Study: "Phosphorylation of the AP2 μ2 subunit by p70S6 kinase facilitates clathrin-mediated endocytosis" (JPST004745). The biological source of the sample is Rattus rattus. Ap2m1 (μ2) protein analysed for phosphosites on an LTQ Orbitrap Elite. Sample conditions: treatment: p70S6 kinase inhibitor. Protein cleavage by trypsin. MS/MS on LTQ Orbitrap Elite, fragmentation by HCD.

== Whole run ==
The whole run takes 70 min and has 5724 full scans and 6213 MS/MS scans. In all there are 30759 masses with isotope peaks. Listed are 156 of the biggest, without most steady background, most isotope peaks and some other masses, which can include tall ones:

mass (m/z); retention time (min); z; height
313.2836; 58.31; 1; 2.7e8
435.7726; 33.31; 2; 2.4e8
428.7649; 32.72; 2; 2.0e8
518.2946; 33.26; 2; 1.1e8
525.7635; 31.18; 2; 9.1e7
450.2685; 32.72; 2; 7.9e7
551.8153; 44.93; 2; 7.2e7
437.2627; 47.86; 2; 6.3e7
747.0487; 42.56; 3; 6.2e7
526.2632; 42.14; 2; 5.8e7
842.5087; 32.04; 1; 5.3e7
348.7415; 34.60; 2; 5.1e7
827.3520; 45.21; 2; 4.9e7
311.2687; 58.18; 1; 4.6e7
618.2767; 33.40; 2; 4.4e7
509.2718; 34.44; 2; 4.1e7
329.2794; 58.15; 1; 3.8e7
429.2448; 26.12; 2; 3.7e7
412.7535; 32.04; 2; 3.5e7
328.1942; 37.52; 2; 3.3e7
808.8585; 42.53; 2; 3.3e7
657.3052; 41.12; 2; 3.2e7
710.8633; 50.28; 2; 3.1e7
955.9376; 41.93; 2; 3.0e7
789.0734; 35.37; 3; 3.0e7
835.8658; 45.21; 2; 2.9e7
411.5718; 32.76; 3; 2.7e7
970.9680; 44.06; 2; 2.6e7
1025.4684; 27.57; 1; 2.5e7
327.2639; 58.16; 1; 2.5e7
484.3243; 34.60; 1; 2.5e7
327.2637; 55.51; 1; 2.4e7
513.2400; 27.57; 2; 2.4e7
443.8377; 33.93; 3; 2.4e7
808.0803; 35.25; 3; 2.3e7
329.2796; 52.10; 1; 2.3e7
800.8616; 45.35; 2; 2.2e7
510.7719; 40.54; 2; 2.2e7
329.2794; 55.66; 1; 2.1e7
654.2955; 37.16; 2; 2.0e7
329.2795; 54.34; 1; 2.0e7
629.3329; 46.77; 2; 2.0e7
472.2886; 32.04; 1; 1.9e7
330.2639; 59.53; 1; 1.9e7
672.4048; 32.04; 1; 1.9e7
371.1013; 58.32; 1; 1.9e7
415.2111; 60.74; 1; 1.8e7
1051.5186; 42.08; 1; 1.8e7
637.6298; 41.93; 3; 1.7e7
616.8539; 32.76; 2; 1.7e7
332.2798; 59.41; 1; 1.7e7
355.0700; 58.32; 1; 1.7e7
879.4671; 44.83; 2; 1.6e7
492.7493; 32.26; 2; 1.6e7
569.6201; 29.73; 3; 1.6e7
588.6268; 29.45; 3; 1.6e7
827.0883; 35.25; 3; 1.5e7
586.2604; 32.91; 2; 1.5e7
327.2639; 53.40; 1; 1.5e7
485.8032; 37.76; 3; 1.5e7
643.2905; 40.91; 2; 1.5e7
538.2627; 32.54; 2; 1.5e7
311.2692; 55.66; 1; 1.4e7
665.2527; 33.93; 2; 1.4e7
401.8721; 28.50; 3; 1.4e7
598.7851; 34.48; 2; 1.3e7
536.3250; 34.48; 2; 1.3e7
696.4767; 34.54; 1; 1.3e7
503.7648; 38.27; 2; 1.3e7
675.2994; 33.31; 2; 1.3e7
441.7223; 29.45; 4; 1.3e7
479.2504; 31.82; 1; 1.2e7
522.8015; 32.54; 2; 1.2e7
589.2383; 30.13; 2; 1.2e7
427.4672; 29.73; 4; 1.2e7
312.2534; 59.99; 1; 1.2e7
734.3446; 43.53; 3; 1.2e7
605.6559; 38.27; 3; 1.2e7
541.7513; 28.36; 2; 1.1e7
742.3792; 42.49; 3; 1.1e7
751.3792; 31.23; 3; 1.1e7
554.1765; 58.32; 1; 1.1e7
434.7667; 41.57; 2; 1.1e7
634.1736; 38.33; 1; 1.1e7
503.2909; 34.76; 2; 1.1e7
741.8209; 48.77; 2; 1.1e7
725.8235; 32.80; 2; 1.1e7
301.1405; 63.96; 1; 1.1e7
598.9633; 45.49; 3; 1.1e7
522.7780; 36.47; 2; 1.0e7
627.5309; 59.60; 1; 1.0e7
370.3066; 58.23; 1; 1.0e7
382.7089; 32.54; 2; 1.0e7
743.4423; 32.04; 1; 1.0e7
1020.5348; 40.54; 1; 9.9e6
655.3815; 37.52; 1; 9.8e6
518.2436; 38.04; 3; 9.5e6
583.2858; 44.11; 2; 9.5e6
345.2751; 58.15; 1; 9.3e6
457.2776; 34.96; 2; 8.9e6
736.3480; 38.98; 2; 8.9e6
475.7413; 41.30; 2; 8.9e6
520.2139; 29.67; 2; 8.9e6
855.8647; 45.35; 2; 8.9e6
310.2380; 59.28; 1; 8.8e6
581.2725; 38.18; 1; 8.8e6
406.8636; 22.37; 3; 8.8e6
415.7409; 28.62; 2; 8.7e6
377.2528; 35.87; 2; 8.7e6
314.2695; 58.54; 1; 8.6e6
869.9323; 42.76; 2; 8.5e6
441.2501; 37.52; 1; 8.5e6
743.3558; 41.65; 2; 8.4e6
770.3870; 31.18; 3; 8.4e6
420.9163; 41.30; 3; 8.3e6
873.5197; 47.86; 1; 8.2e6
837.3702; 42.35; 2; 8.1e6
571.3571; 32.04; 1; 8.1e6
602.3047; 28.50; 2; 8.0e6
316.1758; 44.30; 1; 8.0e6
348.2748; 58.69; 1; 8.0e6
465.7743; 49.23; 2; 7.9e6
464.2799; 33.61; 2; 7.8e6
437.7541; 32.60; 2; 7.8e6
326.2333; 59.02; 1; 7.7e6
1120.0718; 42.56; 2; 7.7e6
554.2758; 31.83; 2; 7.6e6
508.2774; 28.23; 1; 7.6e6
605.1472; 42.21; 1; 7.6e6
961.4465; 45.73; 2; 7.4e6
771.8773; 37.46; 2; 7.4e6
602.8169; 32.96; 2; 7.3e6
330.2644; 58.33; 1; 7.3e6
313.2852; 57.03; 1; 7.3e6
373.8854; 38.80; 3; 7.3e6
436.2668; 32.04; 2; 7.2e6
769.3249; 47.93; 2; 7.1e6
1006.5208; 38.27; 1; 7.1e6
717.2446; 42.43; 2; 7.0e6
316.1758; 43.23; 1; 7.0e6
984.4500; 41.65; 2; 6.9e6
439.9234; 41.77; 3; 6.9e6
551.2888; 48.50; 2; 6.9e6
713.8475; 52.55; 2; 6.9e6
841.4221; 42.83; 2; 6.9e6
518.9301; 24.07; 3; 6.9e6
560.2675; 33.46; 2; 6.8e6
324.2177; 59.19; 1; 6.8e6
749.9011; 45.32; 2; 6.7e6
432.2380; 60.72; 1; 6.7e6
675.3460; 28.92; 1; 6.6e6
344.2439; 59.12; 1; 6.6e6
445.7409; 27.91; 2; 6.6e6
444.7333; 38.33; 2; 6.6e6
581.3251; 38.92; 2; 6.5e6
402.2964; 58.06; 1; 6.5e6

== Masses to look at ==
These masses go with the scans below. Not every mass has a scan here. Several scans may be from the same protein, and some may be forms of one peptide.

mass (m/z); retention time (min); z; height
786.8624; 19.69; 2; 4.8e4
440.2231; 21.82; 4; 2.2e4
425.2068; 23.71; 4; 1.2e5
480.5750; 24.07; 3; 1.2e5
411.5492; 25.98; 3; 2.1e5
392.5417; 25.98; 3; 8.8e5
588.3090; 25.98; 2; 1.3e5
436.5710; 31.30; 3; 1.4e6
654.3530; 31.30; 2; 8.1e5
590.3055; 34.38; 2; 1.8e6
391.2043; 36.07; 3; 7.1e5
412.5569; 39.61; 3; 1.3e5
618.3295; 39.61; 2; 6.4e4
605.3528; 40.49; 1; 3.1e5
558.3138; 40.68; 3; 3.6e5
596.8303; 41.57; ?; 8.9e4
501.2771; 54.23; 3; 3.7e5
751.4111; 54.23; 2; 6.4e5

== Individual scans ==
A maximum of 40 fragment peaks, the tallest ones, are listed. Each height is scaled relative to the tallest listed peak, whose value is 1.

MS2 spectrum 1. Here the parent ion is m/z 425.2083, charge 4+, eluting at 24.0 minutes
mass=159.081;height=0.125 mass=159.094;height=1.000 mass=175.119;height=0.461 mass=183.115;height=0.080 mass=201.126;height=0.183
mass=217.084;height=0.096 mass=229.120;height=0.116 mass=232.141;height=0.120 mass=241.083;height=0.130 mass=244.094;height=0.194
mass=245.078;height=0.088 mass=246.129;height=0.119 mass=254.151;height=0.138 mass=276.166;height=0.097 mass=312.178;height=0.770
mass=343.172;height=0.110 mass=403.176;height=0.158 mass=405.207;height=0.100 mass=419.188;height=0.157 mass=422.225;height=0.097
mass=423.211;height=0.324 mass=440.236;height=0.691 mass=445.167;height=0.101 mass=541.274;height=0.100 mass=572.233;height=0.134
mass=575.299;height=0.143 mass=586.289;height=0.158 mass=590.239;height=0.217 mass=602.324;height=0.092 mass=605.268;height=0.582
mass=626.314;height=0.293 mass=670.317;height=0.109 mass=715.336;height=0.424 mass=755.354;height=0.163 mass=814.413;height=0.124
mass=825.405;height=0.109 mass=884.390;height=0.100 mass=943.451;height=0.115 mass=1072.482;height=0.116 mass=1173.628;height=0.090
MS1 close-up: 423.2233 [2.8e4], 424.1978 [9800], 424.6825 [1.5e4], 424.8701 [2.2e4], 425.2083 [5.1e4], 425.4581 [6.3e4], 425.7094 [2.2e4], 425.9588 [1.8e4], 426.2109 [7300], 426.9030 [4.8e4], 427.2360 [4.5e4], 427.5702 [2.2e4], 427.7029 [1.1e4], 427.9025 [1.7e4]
Fragment matches: 159.094 is Imm-W, 175.119 is y1, 217.084 is internal ED-CO, 229.120 is internal EV, 245.078 is internal ED, 312.178 is y2, 422.225 is y3-H2O, 423.211 is y3-NH3, 440.236 is y3, 586.289 is b4, 605.268 is y9-H2O++, 626.314 is y4, 715.336 is b5, 755.354 is y5, 814.413 is b6, 884.390 is y6, 943.451 is b7, 1072.482 is b8
Likeliest peptide: RK(cam)EDEVEEWQHR
Estimated confidence: very low, 30%
Could also be: (cam)-RKEDEVEEWQHR (very low, 25%); RKED(cam)EVEEWQHR (very low, 5%); RKE(cam)DEVEEWQHR (very low, 5%); another sequence or form (very low, 35%)
The site of the modification is ambiguous.
Source protein: Ezrin (Ezr, P31977, Rattus norvegicus), if the peptide is right

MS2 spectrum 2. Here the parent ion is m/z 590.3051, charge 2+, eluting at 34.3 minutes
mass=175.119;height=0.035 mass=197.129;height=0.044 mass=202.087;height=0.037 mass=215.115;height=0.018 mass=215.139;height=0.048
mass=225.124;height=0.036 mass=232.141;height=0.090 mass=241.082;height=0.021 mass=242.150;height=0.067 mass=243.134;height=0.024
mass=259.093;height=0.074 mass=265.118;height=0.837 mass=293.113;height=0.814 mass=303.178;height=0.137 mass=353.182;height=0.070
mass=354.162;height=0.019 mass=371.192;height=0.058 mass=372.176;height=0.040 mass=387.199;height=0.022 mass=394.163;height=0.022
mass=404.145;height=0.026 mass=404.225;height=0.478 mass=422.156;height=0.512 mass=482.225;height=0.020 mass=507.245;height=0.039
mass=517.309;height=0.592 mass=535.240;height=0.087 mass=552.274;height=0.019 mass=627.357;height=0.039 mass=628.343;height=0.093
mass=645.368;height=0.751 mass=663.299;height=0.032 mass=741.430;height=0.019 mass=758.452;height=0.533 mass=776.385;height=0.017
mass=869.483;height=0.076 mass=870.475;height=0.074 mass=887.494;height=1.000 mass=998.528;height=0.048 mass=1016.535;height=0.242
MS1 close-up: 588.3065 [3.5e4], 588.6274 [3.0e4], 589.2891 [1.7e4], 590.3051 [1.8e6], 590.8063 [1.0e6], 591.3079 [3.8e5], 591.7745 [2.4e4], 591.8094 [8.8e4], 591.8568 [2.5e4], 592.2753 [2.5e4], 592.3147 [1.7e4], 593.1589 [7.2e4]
Fragment matches: 175.119 is y1, 197.129 is internal IT-H2O, 215.115 is y2-NH3, 215.139 is internal IT, 225.124 is internal EL-H2O, 232.141 is y2, 241.082 is internal EE-H2O, 242.150 is internal LQ, 243.134 is internal EL, 259.093 is internal EE, 265.118 is a2, 293.113 is b2, 303.178 is y3, 353.182 is internal ELQ-H2O, 371.192 is internal ELQ, 372.176 is internal EEL, 387.199 is y4-NH3, 394.163 is a3, 404.145 is b3-H2O, 404.225 is y4, 422.156 is b3, 507.245 is a4, 517.309 is y5, 535.240 is b4, 627.357 is y6-H2O, 628.343 is y6-NH3, 645.368 is y6, 663.299 is b5, 741.430 is y7-NH3, 758.452 is y7, 776.385 is b6, 869.483 is y8-H2O, 870.475 is y8-NH3, 887.494 is y8, 998.528 is y9-H2O, 1016.535 is y9
Likeliest peptide: YEELQITAGR
Estimated confidence: high, 99%
Source protein: Keratin, type II cytoskeletal 1 (KRT1, P04264, Homo sapiens) (or a close relative), a common contaminant

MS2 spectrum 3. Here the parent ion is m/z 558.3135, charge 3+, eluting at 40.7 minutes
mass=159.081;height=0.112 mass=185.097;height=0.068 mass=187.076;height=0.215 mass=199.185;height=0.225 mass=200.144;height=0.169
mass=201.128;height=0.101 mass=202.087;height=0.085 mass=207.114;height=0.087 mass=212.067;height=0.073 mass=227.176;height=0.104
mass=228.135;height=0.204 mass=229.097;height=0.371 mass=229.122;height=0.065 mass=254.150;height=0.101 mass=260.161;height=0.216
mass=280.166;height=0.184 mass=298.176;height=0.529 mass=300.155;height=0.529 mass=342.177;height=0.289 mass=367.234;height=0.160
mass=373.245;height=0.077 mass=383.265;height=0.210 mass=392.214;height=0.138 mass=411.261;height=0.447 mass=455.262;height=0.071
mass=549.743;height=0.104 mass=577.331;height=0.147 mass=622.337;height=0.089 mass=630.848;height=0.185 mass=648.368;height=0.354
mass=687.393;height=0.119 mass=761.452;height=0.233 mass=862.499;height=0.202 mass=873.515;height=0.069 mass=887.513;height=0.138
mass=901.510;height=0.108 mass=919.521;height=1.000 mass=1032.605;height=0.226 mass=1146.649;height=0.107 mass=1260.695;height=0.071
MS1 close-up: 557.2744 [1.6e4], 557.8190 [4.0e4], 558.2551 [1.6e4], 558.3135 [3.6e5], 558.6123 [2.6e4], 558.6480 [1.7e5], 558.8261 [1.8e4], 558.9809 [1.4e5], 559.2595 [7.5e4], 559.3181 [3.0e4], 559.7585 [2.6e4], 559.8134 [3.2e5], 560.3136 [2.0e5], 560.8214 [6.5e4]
Fragment matches: 227.176 is internal LI, 228.135 is internal IN, 280.166 is y5-H2O++, 300.155 is b3, 342.177 is internal INN, 392.214 is y4, 455.262 is internal LINN, 577.331 is y5, 622.337 is y12-NH3++, 630.848 is y12++, 648.368 is y6, 687.393 is y13++, 761.452 is y7, 862.499 is y8, 901.510 is y9-H2O, 919.521 is y9, 1032.605 is y10, 1146.649 is y11, 1260.695 is y12
Likeliest peptide: ADLINNLGTIAK(cam)SGTK
Estimated confidence: fairly high, 90%
Source protein: Heat shock protein HSP 90-beta (Hsp90ab1, P34058, Rattus norvegicus) (or a close relative)

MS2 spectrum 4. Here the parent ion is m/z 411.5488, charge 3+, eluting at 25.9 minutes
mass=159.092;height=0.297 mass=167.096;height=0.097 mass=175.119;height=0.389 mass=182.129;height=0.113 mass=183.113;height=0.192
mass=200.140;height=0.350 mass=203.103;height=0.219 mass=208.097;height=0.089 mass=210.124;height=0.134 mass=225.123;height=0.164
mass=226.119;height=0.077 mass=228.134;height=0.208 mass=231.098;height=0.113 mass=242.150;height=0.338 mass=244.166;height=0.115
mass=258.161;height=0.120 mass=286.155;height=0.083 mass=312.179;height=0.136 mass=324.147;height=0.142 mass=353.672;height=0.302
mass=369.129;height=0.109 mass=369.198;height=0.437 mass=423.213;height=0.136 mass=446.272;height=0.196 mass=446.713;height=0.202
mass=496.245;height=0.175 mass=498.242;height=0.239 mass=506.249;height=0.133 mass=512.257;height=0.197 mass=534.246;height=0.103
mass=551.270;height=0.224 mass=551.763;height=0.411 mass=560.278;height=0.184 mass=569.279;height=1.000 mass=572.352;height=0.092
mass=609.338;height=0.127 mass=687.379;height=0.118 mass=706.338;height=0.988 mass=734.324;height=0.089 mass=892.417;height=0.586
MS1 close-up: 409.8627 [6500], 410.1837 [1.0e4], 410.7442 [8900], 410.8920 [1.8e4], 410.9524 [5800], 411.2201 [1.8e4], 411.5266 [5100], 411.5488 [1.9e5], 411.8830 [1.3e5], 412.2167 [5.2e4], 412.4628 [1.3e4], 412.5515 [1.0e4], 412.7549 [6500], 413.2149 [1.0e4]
Fragment matches: 159.092 is Imm-W, 175.119 is y1, 200.140 is internal QV-CO, 225.123 is b2-NH3, 228.134 is internal QV, 242.150 is b2, 258.161 is internal VW-CO, 286.155 is internal VW, 324.147 is internal WH, 353.672 is y5++, 369.198 is y2, 423.213 is internal VWH, 446.713 is y6++, 496.245 is y7++, 498.242 is y3, 551.270 is y4-H2O, 551.763 is y8-NH3++, 560.278 is y8++, 569.279 is y4, 706.338 is y5, 892.417 is y6
Likeliest peptide: IQVWHAEH(cam)R
Estimated confidence: medium, 70%
Could also be: another sequence or form (very low, 30%)
Source protein: Ezrin (Ezr, P31977, Rattus norvegicus), if the peptide is right

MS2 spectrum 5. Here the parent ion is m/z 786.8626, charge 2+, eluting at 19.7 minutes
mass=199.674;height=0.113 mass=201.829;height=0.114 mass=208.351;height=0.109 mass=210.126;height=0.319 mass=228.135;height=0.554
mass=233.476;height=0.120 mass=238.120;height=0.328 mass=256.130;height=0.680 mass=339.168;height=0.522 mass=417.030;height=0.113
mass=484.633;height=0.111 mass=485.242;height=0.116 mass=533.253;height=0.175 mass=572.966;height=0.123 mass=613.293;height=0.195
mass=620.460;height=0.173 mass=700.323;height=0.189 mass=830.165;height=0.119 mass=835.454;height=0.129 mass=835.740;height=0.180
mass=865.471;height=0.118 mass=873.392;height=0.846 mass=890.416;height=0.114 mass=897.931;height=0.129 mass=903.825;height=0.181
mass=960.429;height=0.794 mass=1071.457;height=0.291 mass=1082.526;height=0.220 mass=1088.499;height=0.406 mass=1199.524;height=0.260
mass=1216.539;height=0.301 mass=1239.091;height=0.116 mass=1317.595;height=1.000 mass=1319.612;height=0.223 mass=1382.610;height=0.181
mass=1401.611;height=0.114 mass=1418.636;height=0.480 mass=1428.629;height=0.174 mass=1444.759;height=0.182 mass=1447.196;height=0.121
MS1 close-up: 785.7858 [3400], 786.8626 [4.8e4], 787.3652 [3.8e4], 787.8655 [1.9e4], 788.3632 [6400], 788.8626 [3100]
Fragment matches: 228.135 is a2, 238.120 is b2-H2O, 256.130 is b2, 339.168 is b3-H2O, 485.242 is b4, 533.253 is y4, 613.293 is b5, 700.323 is b6, 873.392 is y7, 960.429 is y8, 1071.457 is y9-NH3, 1088.499 is y9, 1199.524 is y10-NH3, 1216.539 is y10, 1317.595 is y11, 1401.611 is y12-NH3, 1418.636 is y12
Likeliest peptide: (cam)-PTTQQSPQDEQEK
Estimated confidence: low, 50%
Could also be: another sequence or form (low, 50%)
Source protein: Vacuolar protein sorting-associated protein 35 (Vps35, A0A8I6AI89, Rattus norvegicus), if the peptide is right

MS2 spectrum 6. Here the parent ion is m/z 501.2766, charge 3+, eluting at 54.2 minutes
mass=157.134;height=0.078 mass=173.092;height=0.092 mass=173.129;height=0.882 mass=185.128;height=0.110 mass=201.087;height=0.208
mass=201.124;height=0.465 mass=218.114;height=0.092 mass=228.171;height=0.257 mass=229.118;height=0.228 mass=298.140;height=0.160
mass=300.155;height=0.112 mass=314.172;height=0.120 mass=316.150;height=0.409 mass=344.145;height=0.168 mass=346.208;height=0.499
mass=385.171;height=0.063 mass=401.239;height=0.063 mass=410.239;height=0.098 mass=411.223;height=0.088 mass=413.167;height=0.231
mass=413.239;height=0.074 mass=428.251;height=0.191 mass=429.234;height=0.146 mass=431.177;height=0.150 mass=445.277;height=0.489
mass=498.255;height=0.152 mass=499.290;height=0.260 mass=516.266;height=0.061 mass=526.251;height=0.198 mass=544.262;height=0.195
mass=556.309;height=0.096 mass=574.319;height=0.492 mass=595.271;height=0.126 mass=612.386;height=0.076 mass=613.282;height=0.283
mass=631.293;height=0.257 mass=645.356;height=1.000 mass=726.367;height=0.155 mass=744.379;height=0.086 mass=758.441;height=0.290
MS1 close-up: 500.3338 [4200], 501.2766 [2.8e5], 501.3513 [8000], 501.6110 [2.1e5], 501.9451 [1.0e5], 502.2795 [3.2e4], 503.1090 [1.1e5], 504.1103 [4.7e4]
Fragment matches: 157.134 is internal IA-CO, 173.129 is a2, 185.128 is internal IA, 201.087 is y2-NH3, 201.124 is b2, 218.114 is y2, 228.171 is internal VK, 229.118 is internal LD, 298.140 is b3-H2O, 300.155 is internal AEV, 314.172 is internal IAE, 316.150 is b3, 344.145 is internal DLD, 346.208 is y3, 401.239 is a4, 411.223 is b4-H2O, 413.239 is internal IAEV, 428.251 is y4-NH3, 429.234 is b4, 431.177 is internal DLDS, 445.277 is y4, 516.266 is a5, 526.251 is b5-H2O, 544.262 is b5, 556.309 is y5-H2O, 574.319 is y5, 613.282 is b6-H2O, 631.293 is b6, 645.356 is y6, 726.367 is b7-H2O, 744.379 is b7, 758.441 is y7
Likeliest peptide: SLDLDSIIAEVKAQ
Estimated confidence: high, 99%
Source protein: Keratin, type II cytoskeletal 1 (KRT1, P04264, Homo sapiens) (or a close relative), a common contaminant

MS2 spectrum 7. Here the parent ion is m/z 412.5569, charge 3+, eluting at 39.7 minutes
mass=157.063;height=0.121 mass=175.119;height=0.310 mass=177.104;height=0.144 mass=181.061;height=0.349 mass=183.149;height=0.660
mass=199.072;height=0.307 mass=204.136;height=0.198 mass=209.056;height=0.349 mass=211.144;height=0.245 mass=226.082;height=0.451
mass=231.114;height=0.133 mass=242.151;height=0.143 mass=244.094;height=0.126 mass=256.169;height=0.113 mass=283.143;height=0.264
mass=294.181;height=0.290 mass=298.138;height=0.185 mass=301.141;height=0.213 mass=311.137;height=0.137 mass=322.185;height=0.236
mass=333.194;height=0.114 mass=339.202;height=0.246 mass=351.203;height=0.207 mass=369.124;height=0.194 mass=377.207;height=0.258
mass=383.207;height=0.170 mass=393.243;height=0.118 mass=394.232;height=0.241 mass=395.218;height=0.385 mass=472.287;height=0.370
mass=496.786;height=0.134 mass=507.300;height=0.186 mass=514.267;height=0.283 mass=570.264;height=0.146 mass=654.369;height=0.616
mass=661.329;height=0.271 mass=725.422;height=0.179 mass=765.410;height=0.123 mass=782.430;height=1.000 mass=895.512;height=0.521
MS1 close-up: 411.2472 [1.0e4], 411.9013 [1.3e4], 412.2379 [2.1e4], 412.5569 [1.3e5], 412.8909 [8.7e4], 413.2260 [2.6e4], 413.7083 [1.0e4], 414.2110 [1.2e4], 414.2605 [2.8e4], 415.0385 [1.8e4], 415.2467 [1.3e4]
Fragment matches: 175.119 is y1, 226.082 is b2-H2O, 244.094 is b2, 322.185 is y2, 339.202 is internal PLQ, 383.207 is y5-NH3++, 496.786 is y7++, 507.300 is y3, 654.369 is y4, 765.410 is y5-NH3, 782.430 is y5, 895.512 is y6
Likeliest peptide: ENPLQFK(cam)FR
Estimated confidence: fairly high, 90%
Source protein: Radixin (Rdx, Q5PQK5, Rattus norvegicus)

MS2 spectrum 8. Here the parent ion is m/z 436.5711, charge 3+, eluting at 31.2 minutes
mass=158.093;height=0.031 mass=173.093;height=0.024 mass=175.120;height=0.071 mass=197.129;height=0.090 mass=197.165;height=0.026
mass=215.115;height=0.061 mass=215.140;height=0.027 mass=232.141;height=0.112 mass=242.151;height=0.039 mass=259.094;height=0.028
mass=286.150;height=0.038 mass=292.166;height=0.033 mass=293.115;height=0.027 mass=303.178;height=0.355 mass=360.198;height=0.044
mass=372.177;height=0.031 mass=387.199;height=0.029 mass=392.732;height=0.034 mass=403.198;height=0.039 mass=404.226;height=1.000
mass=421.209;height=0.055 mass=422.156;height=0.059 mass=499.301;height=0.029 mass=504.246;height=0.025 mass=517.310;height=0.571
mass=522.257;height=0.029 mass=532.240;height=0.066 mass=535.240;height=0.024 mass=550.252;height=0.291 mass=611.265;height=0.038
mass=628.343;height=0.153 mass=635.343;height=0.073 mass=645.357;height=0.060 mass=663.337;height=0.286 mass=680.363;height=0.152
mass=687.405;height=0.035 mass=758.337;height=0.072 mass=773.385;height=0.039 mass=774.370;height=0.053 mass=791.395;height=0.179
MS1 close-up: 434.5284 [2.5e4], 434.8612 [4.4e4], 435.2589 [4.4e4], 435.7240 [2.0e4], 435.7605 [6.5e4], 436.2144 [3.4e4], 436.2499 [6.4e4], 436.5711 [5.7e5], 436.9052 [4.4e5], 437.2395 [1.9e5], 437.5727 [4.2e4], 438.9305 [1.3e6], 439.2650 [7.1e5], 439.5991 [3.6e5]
Against scan 2, this peptide measures about 128.10 Da heavier. Shared peaks include that scan's y1, y2, y3, y4 and y5. Moved by the same mass: scan 2's b2 to 421.209 (b3 here), b3 to 550.252 (b4 here), b4 to 663.337 (b5 here), b5 to 791.395 (b6 here).
Fragment matches: 158.093 is y1-NH3, 173.093 is internal TA, 175.120 is y1, 197.129 is internal IT-H2O, 215.115 is y2-NH3, 215.140 is internal IT, 232.141 is y2, 242.151 is internal LQ, 259.094 is internal EE, 286.150 is y3-NH3, 292.166 is b2, 293.115 is internal YE, 303.178 is y3, 372.177 is internal EEL, 387.199 is y4-NH3, 403.198 is b3-H2O, 404.226 is y4, 421.209 is b3, 422.156 is internal YEE, 499.301 is y5-H2O, 517.310 is y5, 522.257 is a4, 532.240 is b4-H2O, 535.240 is internal YEEL, 550.252 is b4, 628.343 is y6-NH3, 635.343 is a5, 663.337 is b5, 773.385 is b6-H2O, 774.370 is b6-NH3, 791.395 is b6
Likeliest peptide: KYEELQITAGR
Estimated confidence: high, 99%
Source protein: Keratin, type II cytoskeletal 1 (KRT1, P04264, Homo sapiens) (or a close relative), a common contaminant

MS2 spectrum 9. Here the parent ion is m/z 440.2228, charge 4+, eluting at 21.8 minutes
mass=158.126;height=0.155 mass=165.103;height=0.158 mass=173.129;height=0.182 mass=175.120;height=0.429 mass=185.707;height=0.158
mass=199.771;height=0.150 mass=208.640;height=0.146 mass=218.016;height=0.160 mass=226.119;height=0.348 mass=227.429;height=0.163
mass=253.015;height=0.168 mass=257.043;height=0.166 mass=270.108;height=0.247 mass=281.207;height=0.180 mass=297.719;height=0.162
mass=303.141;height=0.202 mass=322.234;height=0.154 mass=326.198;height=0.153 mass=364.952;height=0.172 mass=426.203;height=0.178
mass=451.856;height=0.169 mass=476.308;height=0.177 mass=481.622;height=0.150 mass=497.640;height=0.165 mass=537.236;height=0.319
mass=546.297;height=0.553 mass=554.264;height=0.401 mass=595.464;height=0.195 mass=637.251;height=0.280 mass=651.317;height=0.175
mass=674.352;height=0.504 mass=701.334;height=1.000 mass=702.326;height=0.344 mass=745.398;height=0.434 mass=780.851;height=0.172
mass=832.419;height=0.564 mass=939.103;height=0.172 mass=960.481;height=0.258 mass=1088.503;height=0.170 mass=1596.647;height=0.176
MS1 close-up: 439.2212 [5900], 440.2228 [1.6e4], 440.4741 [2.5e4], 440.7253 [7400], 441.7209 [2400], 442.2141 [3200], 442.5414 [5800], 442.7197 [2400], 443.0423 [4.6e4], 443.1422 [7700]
Fragment matches: 175.120 is y1, 270.108 is internal PGD, 546.297 is y4, 674.352 is y5, 701.334 is b6, 745.398 is y6, 832.419 is y7, 960.481 is y8
Likeliest peptide: FQRPGDPQSAQDK(cam)AR
Estimated confidence: low, 60%
Could also be: FQRPGDPQSAQD(cam)KAR (very low, 15%); another sequence or form (very low, 25%)
The site of the modification is ambiguous.
Source protein: Splicing factor 1 (Sf1, F1LM37, Rattus norvegicus), if the peptide is right

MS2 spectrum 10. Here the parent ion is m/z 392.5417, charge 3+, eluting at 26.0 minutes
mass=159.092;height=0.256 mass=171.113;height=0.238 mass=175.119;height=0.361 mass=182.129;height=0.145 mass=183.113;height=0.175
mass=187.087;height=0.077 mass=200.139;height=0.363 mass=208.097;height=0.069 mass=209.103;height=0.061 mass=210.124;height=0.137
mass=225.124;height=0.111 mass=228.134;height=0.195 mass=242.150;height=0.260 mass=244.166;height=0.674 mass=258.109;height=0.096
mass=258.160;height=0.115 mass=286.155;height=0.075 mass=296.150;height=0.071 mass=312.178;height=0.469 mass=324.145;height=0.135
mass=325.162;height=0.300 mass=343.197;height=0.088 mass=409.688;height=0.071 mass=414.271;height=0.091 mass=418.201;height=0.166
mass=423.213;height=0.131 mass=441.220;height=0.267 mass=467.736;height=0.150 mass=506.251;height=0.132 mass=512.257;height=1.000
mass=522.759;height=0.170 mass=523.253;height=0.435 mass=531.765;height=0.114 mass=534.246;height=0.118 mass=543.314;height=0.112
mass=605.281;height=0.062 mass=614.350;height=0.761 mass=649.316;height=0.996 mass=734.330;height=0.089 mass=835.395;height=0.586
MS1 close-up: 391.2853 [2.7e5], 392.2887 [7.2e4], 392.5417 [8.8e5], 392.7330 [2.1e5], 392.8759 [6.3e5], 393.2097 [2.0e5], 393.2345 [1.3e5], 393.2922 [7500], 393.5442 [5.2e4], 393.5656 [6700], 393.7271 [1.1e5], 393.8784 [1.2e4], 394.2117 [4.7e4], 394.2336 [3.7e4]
Fragment matches: 159.092 is Imm-W, 175.119 is y1, 200.139 is internal QV-CO, 209.103 is internal HA, 225.124 is b2-NH3, 228.134 is internal QV, 242.150 is b2, 258.160 is internal VW-CO, 286.155 is internal VW, 296.150 is internal WH-CO, 312.178 is y2, 324.145 is internal WH, 325.162 is y5++, 409.688 is y6-NH3++, 418.201 is y6++, 423.213 is y3-H2O, 441.220 is y3, 467.736 is y7++, 512.257 is y4, 522.759 is y8-H2O++, 523.253 is y8-NH3++, 531.765 is y8++, 649.316 is y5, 835.395 is y6
Likeliest peptide: IQVWHAEHR
Estimated confidence: high, 99%
Source protein: Ezrin (Ezr, P31977, Rattus norvegicus)

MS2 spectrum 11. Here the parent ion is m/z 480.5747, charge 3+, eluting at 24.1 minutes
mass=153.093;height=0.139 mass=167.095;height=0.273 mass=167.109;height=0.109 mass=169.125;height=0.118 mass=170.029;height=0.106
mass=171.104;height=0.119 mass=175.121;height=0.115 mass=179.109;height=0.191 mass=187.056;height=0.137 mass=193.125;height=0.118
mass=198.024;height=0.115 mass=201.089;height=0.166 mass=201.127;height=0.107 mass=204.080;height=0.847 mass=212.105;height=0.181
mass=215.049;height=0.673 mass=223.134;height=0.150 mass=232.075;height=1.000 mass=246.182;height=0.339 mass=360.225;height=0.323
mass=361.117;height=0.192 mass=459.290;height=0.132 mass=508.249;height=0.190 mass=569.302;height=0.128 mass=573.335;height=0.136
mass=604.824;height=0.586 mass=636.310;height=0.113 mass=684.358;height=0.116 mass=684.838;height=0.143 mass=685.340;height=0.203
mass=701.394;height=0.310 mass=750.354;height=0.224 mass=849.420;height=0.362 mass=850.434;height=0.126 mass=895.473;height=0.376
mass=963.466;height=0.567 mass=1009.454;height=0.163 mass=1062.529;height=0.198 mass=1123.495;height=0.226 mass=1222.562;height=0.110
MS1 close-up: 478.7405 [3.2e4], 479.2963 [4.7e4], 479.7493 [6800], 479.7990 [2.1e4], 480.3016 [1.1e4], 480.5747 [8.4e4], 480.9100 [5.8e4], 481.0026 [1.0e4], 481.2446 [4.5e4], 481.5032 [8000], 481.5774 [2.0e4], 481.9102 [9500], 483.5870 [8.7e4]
Fragment matches: 204.080 is a2, 232.075 is b2, 246.182 is y2, 360.225 is y3, 361.117 is internal C(cam)AE, 459.290 is y4, 508.249 is internal AELH(cam), 569.302 is y9++, 573.335 is y5, 604.824 is y10++, 684.838 is y11++, 685.340 is y11++ M+1, 701.394 is y6, 895.473 is y7
Likeliest peptide: AC(cam)AELH(cam)QNVNVK
Estimated confidence: fairly high, 90%
Source protein: Vacuolar protein sorting-associated protein 35 (Vps35, A0A8I6AI89, Rattus norvegicus)

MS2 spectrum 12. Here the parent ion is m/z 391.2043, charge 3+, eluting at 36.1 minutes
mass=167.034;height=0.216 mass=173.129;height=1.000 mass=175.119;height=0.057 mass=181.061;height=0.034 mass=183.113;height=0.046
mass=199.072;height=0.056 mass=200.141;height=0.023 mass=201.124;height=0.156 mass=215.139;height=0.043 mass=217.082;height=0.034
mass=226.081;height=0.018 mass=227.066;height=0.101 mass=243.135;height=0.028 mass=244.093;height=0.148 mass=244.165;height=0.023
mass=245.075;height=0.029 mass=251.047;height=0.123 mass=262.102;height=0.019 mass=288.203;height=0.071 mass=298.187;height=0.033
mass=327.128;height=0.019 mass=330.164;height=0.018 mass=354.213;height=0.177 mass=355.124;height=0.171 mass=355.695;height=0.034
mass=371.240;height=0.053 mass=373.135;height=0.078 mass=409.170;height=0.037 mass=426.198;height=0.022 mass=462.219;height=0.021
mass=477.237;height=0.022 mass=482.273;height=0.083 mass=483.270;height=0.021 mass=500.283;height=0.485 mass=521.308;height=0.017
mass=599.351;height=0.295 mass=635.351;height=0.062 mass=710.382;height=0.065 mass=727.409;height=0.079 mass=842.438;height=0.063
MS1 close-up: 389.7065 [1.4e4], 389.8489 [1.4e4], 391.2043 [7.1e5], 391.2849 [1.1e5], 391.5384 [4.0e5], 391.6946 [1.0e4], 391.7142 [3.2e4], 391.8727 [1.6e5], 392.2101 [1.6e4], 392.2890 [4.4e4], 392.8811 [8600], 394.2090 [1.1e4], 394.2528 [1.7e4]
Fragment matches: 173.129 is a2, 175.119 is y1, 183.113 is b2-H2O, 201.124 is b2, 215.139 is internal LE-CO, 217.082 is internal ED-CO, 227.066 is internal ED-H2O, 243.135 is internal LE, 244.093 is internal DQ, 245.075 is internal ED, 288.203 is y2, 330.164 is b3, 354.213 is y3-NH3, 355.124 is internal EDQ-H2O, 355.695 is y6-NH3++, 371.240 is y3, 373.135 is internal EDQ, 477.237 is y8-H2O++, 482.273 is y4-H2O, 500.283 is y4, 599.351 is y5, 710.382 is y6-NH3, 727.409 is y6, 842.438 is y7
Likeliest peptide: SLEDQVET(-h2o)LR
Estimated confidence: fairly high, 85%
Could also be: another sequence or form (very low, 15%)
Source protein: Glucosidase 2 subunit beta (Prkcsh, F7EM53, Rattus norvegicus)

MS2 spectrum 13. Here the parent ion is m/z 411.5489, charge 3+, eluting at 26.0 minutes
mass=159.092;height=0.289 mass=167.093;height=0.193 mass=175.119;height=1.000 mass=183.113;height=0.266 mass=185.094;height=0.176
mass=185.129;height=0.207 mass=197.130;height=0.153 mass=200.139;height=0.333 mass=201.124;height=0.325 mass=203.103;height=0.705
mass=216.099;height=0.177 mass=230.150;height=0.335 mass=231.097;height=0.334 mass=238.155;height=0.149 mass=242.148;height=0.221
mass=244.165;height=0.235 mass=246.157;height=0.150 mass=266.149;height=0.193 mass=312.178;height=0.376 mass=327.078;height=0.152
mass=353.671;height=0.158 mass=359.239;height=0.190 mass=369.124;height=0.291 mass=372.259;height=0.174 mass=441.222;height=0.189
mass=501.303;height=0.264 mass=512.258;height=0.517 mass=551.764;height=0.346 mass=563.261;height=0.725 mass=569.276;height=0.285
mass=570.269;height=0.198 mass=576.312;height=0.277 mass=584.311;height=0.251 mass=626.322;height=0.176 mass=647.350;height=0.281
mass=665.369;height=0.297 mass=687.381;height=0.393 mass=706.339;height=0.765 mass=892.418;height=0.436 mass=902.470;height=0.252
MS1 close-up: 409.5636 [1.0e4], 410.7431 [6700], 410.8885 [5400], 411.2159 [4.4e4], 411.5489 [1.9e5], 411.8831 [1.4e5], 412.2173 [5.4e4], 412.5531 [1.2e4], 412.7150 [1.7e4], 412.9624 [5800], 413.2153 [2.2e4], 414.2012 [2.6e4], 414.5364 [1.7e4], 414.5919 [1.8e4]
Against scan 10, the neutral mass is about 57.02 Da heavier. The peaks in common include scan 10's b2, y1, y2, y3 and y4. Shifted by that mass, divided by the ion's charge: scan 10's y5 to 706.339, y5++ to 353.671, y6 to 892.418.
Fragment matches: 159.092 is Imm-W, 175.119 is y1, 242.148 is b2, 312.178 is y2, 353.671 is y5++, 441.222 is y3, 512.258 is y4, 551.764 is y8-NH3++, 706.339 is y5, 892.418 is y6
Likeliest peptide: IQVWH(cam)AEHR
Estimated confidence: medium, 75%
Could also be: another sequence or form (very low, 25%)
Source protein: Ezrin (Ezr, P31977, Rattus norvegicus), if the peptide is right

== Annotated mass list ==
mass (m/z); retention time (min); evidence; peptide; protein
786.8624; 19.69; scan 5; (cam)-PTTQQSPQDEQEK (uncertain); Vps35, if the peptide is right
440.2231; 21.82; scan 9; FQRPGDPQSAQDK(cam)AR (uncertain); Sf1, if the peptide is right
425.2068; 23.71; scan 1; RK(cam)EDEVEEWQHR (only a guess); Ezr, if the peptide is right
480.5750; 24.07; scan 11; AC(cam)AELH(cam)QNVNVK; Vps35
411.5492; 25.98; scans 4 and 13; IQVWH(cam)AEHR (uncertain); Ezr, if the peptide is right
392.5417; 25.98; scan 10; IQVWHAEHR; Ezr
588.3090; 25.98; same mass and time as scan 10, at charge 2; IQVWHAEHR; Ezr
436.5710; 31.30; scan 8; KYEELQITAGR; KRT1 of Homo sapiens (or a close relative), a contaminant
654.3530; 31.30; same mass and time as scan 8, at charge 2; KYEELQITAGR; KRT1 of Homo sapiens (or a close relative), a contaminant
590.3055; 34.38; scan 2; YEELQITAGR; KRT1 of Homo sapiens (or a close relative), a contaminant
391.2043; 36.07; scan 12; SLEDQVET(-h2o)LR; Prkcsh
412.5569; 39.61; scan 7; ENPLQFK(cam)FR; Rdx
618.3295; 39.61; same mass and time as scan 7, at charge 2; ENPLQFK(cam)FR; Rdx
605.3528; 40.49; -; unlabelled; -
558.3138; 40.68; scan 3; ADLINNLGTIAK(cam)SGTK; Hsp90ab1 (or a close relative)
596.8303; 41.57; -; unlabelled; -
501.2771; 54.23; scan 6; SLDLDSIIAEVKAQ; KRT1 of Homo sapiens (or a close relative), a contaminant
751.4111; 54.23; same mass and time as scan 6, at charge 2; SLDLDSIIAEVKAQ; KRT1 of Homo sapiens (or a close relative), a contaminant

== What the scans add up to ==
- Scans 2, 6 and 8: 3 peptides of Keratin, type II cytoskeletal 1 (KRT1, P04264, Homo sapiens), a common contaminant. These scans cover residues 344-357 and 376-386 of its 644 residues. 1 of the peptides could also come from a close relative.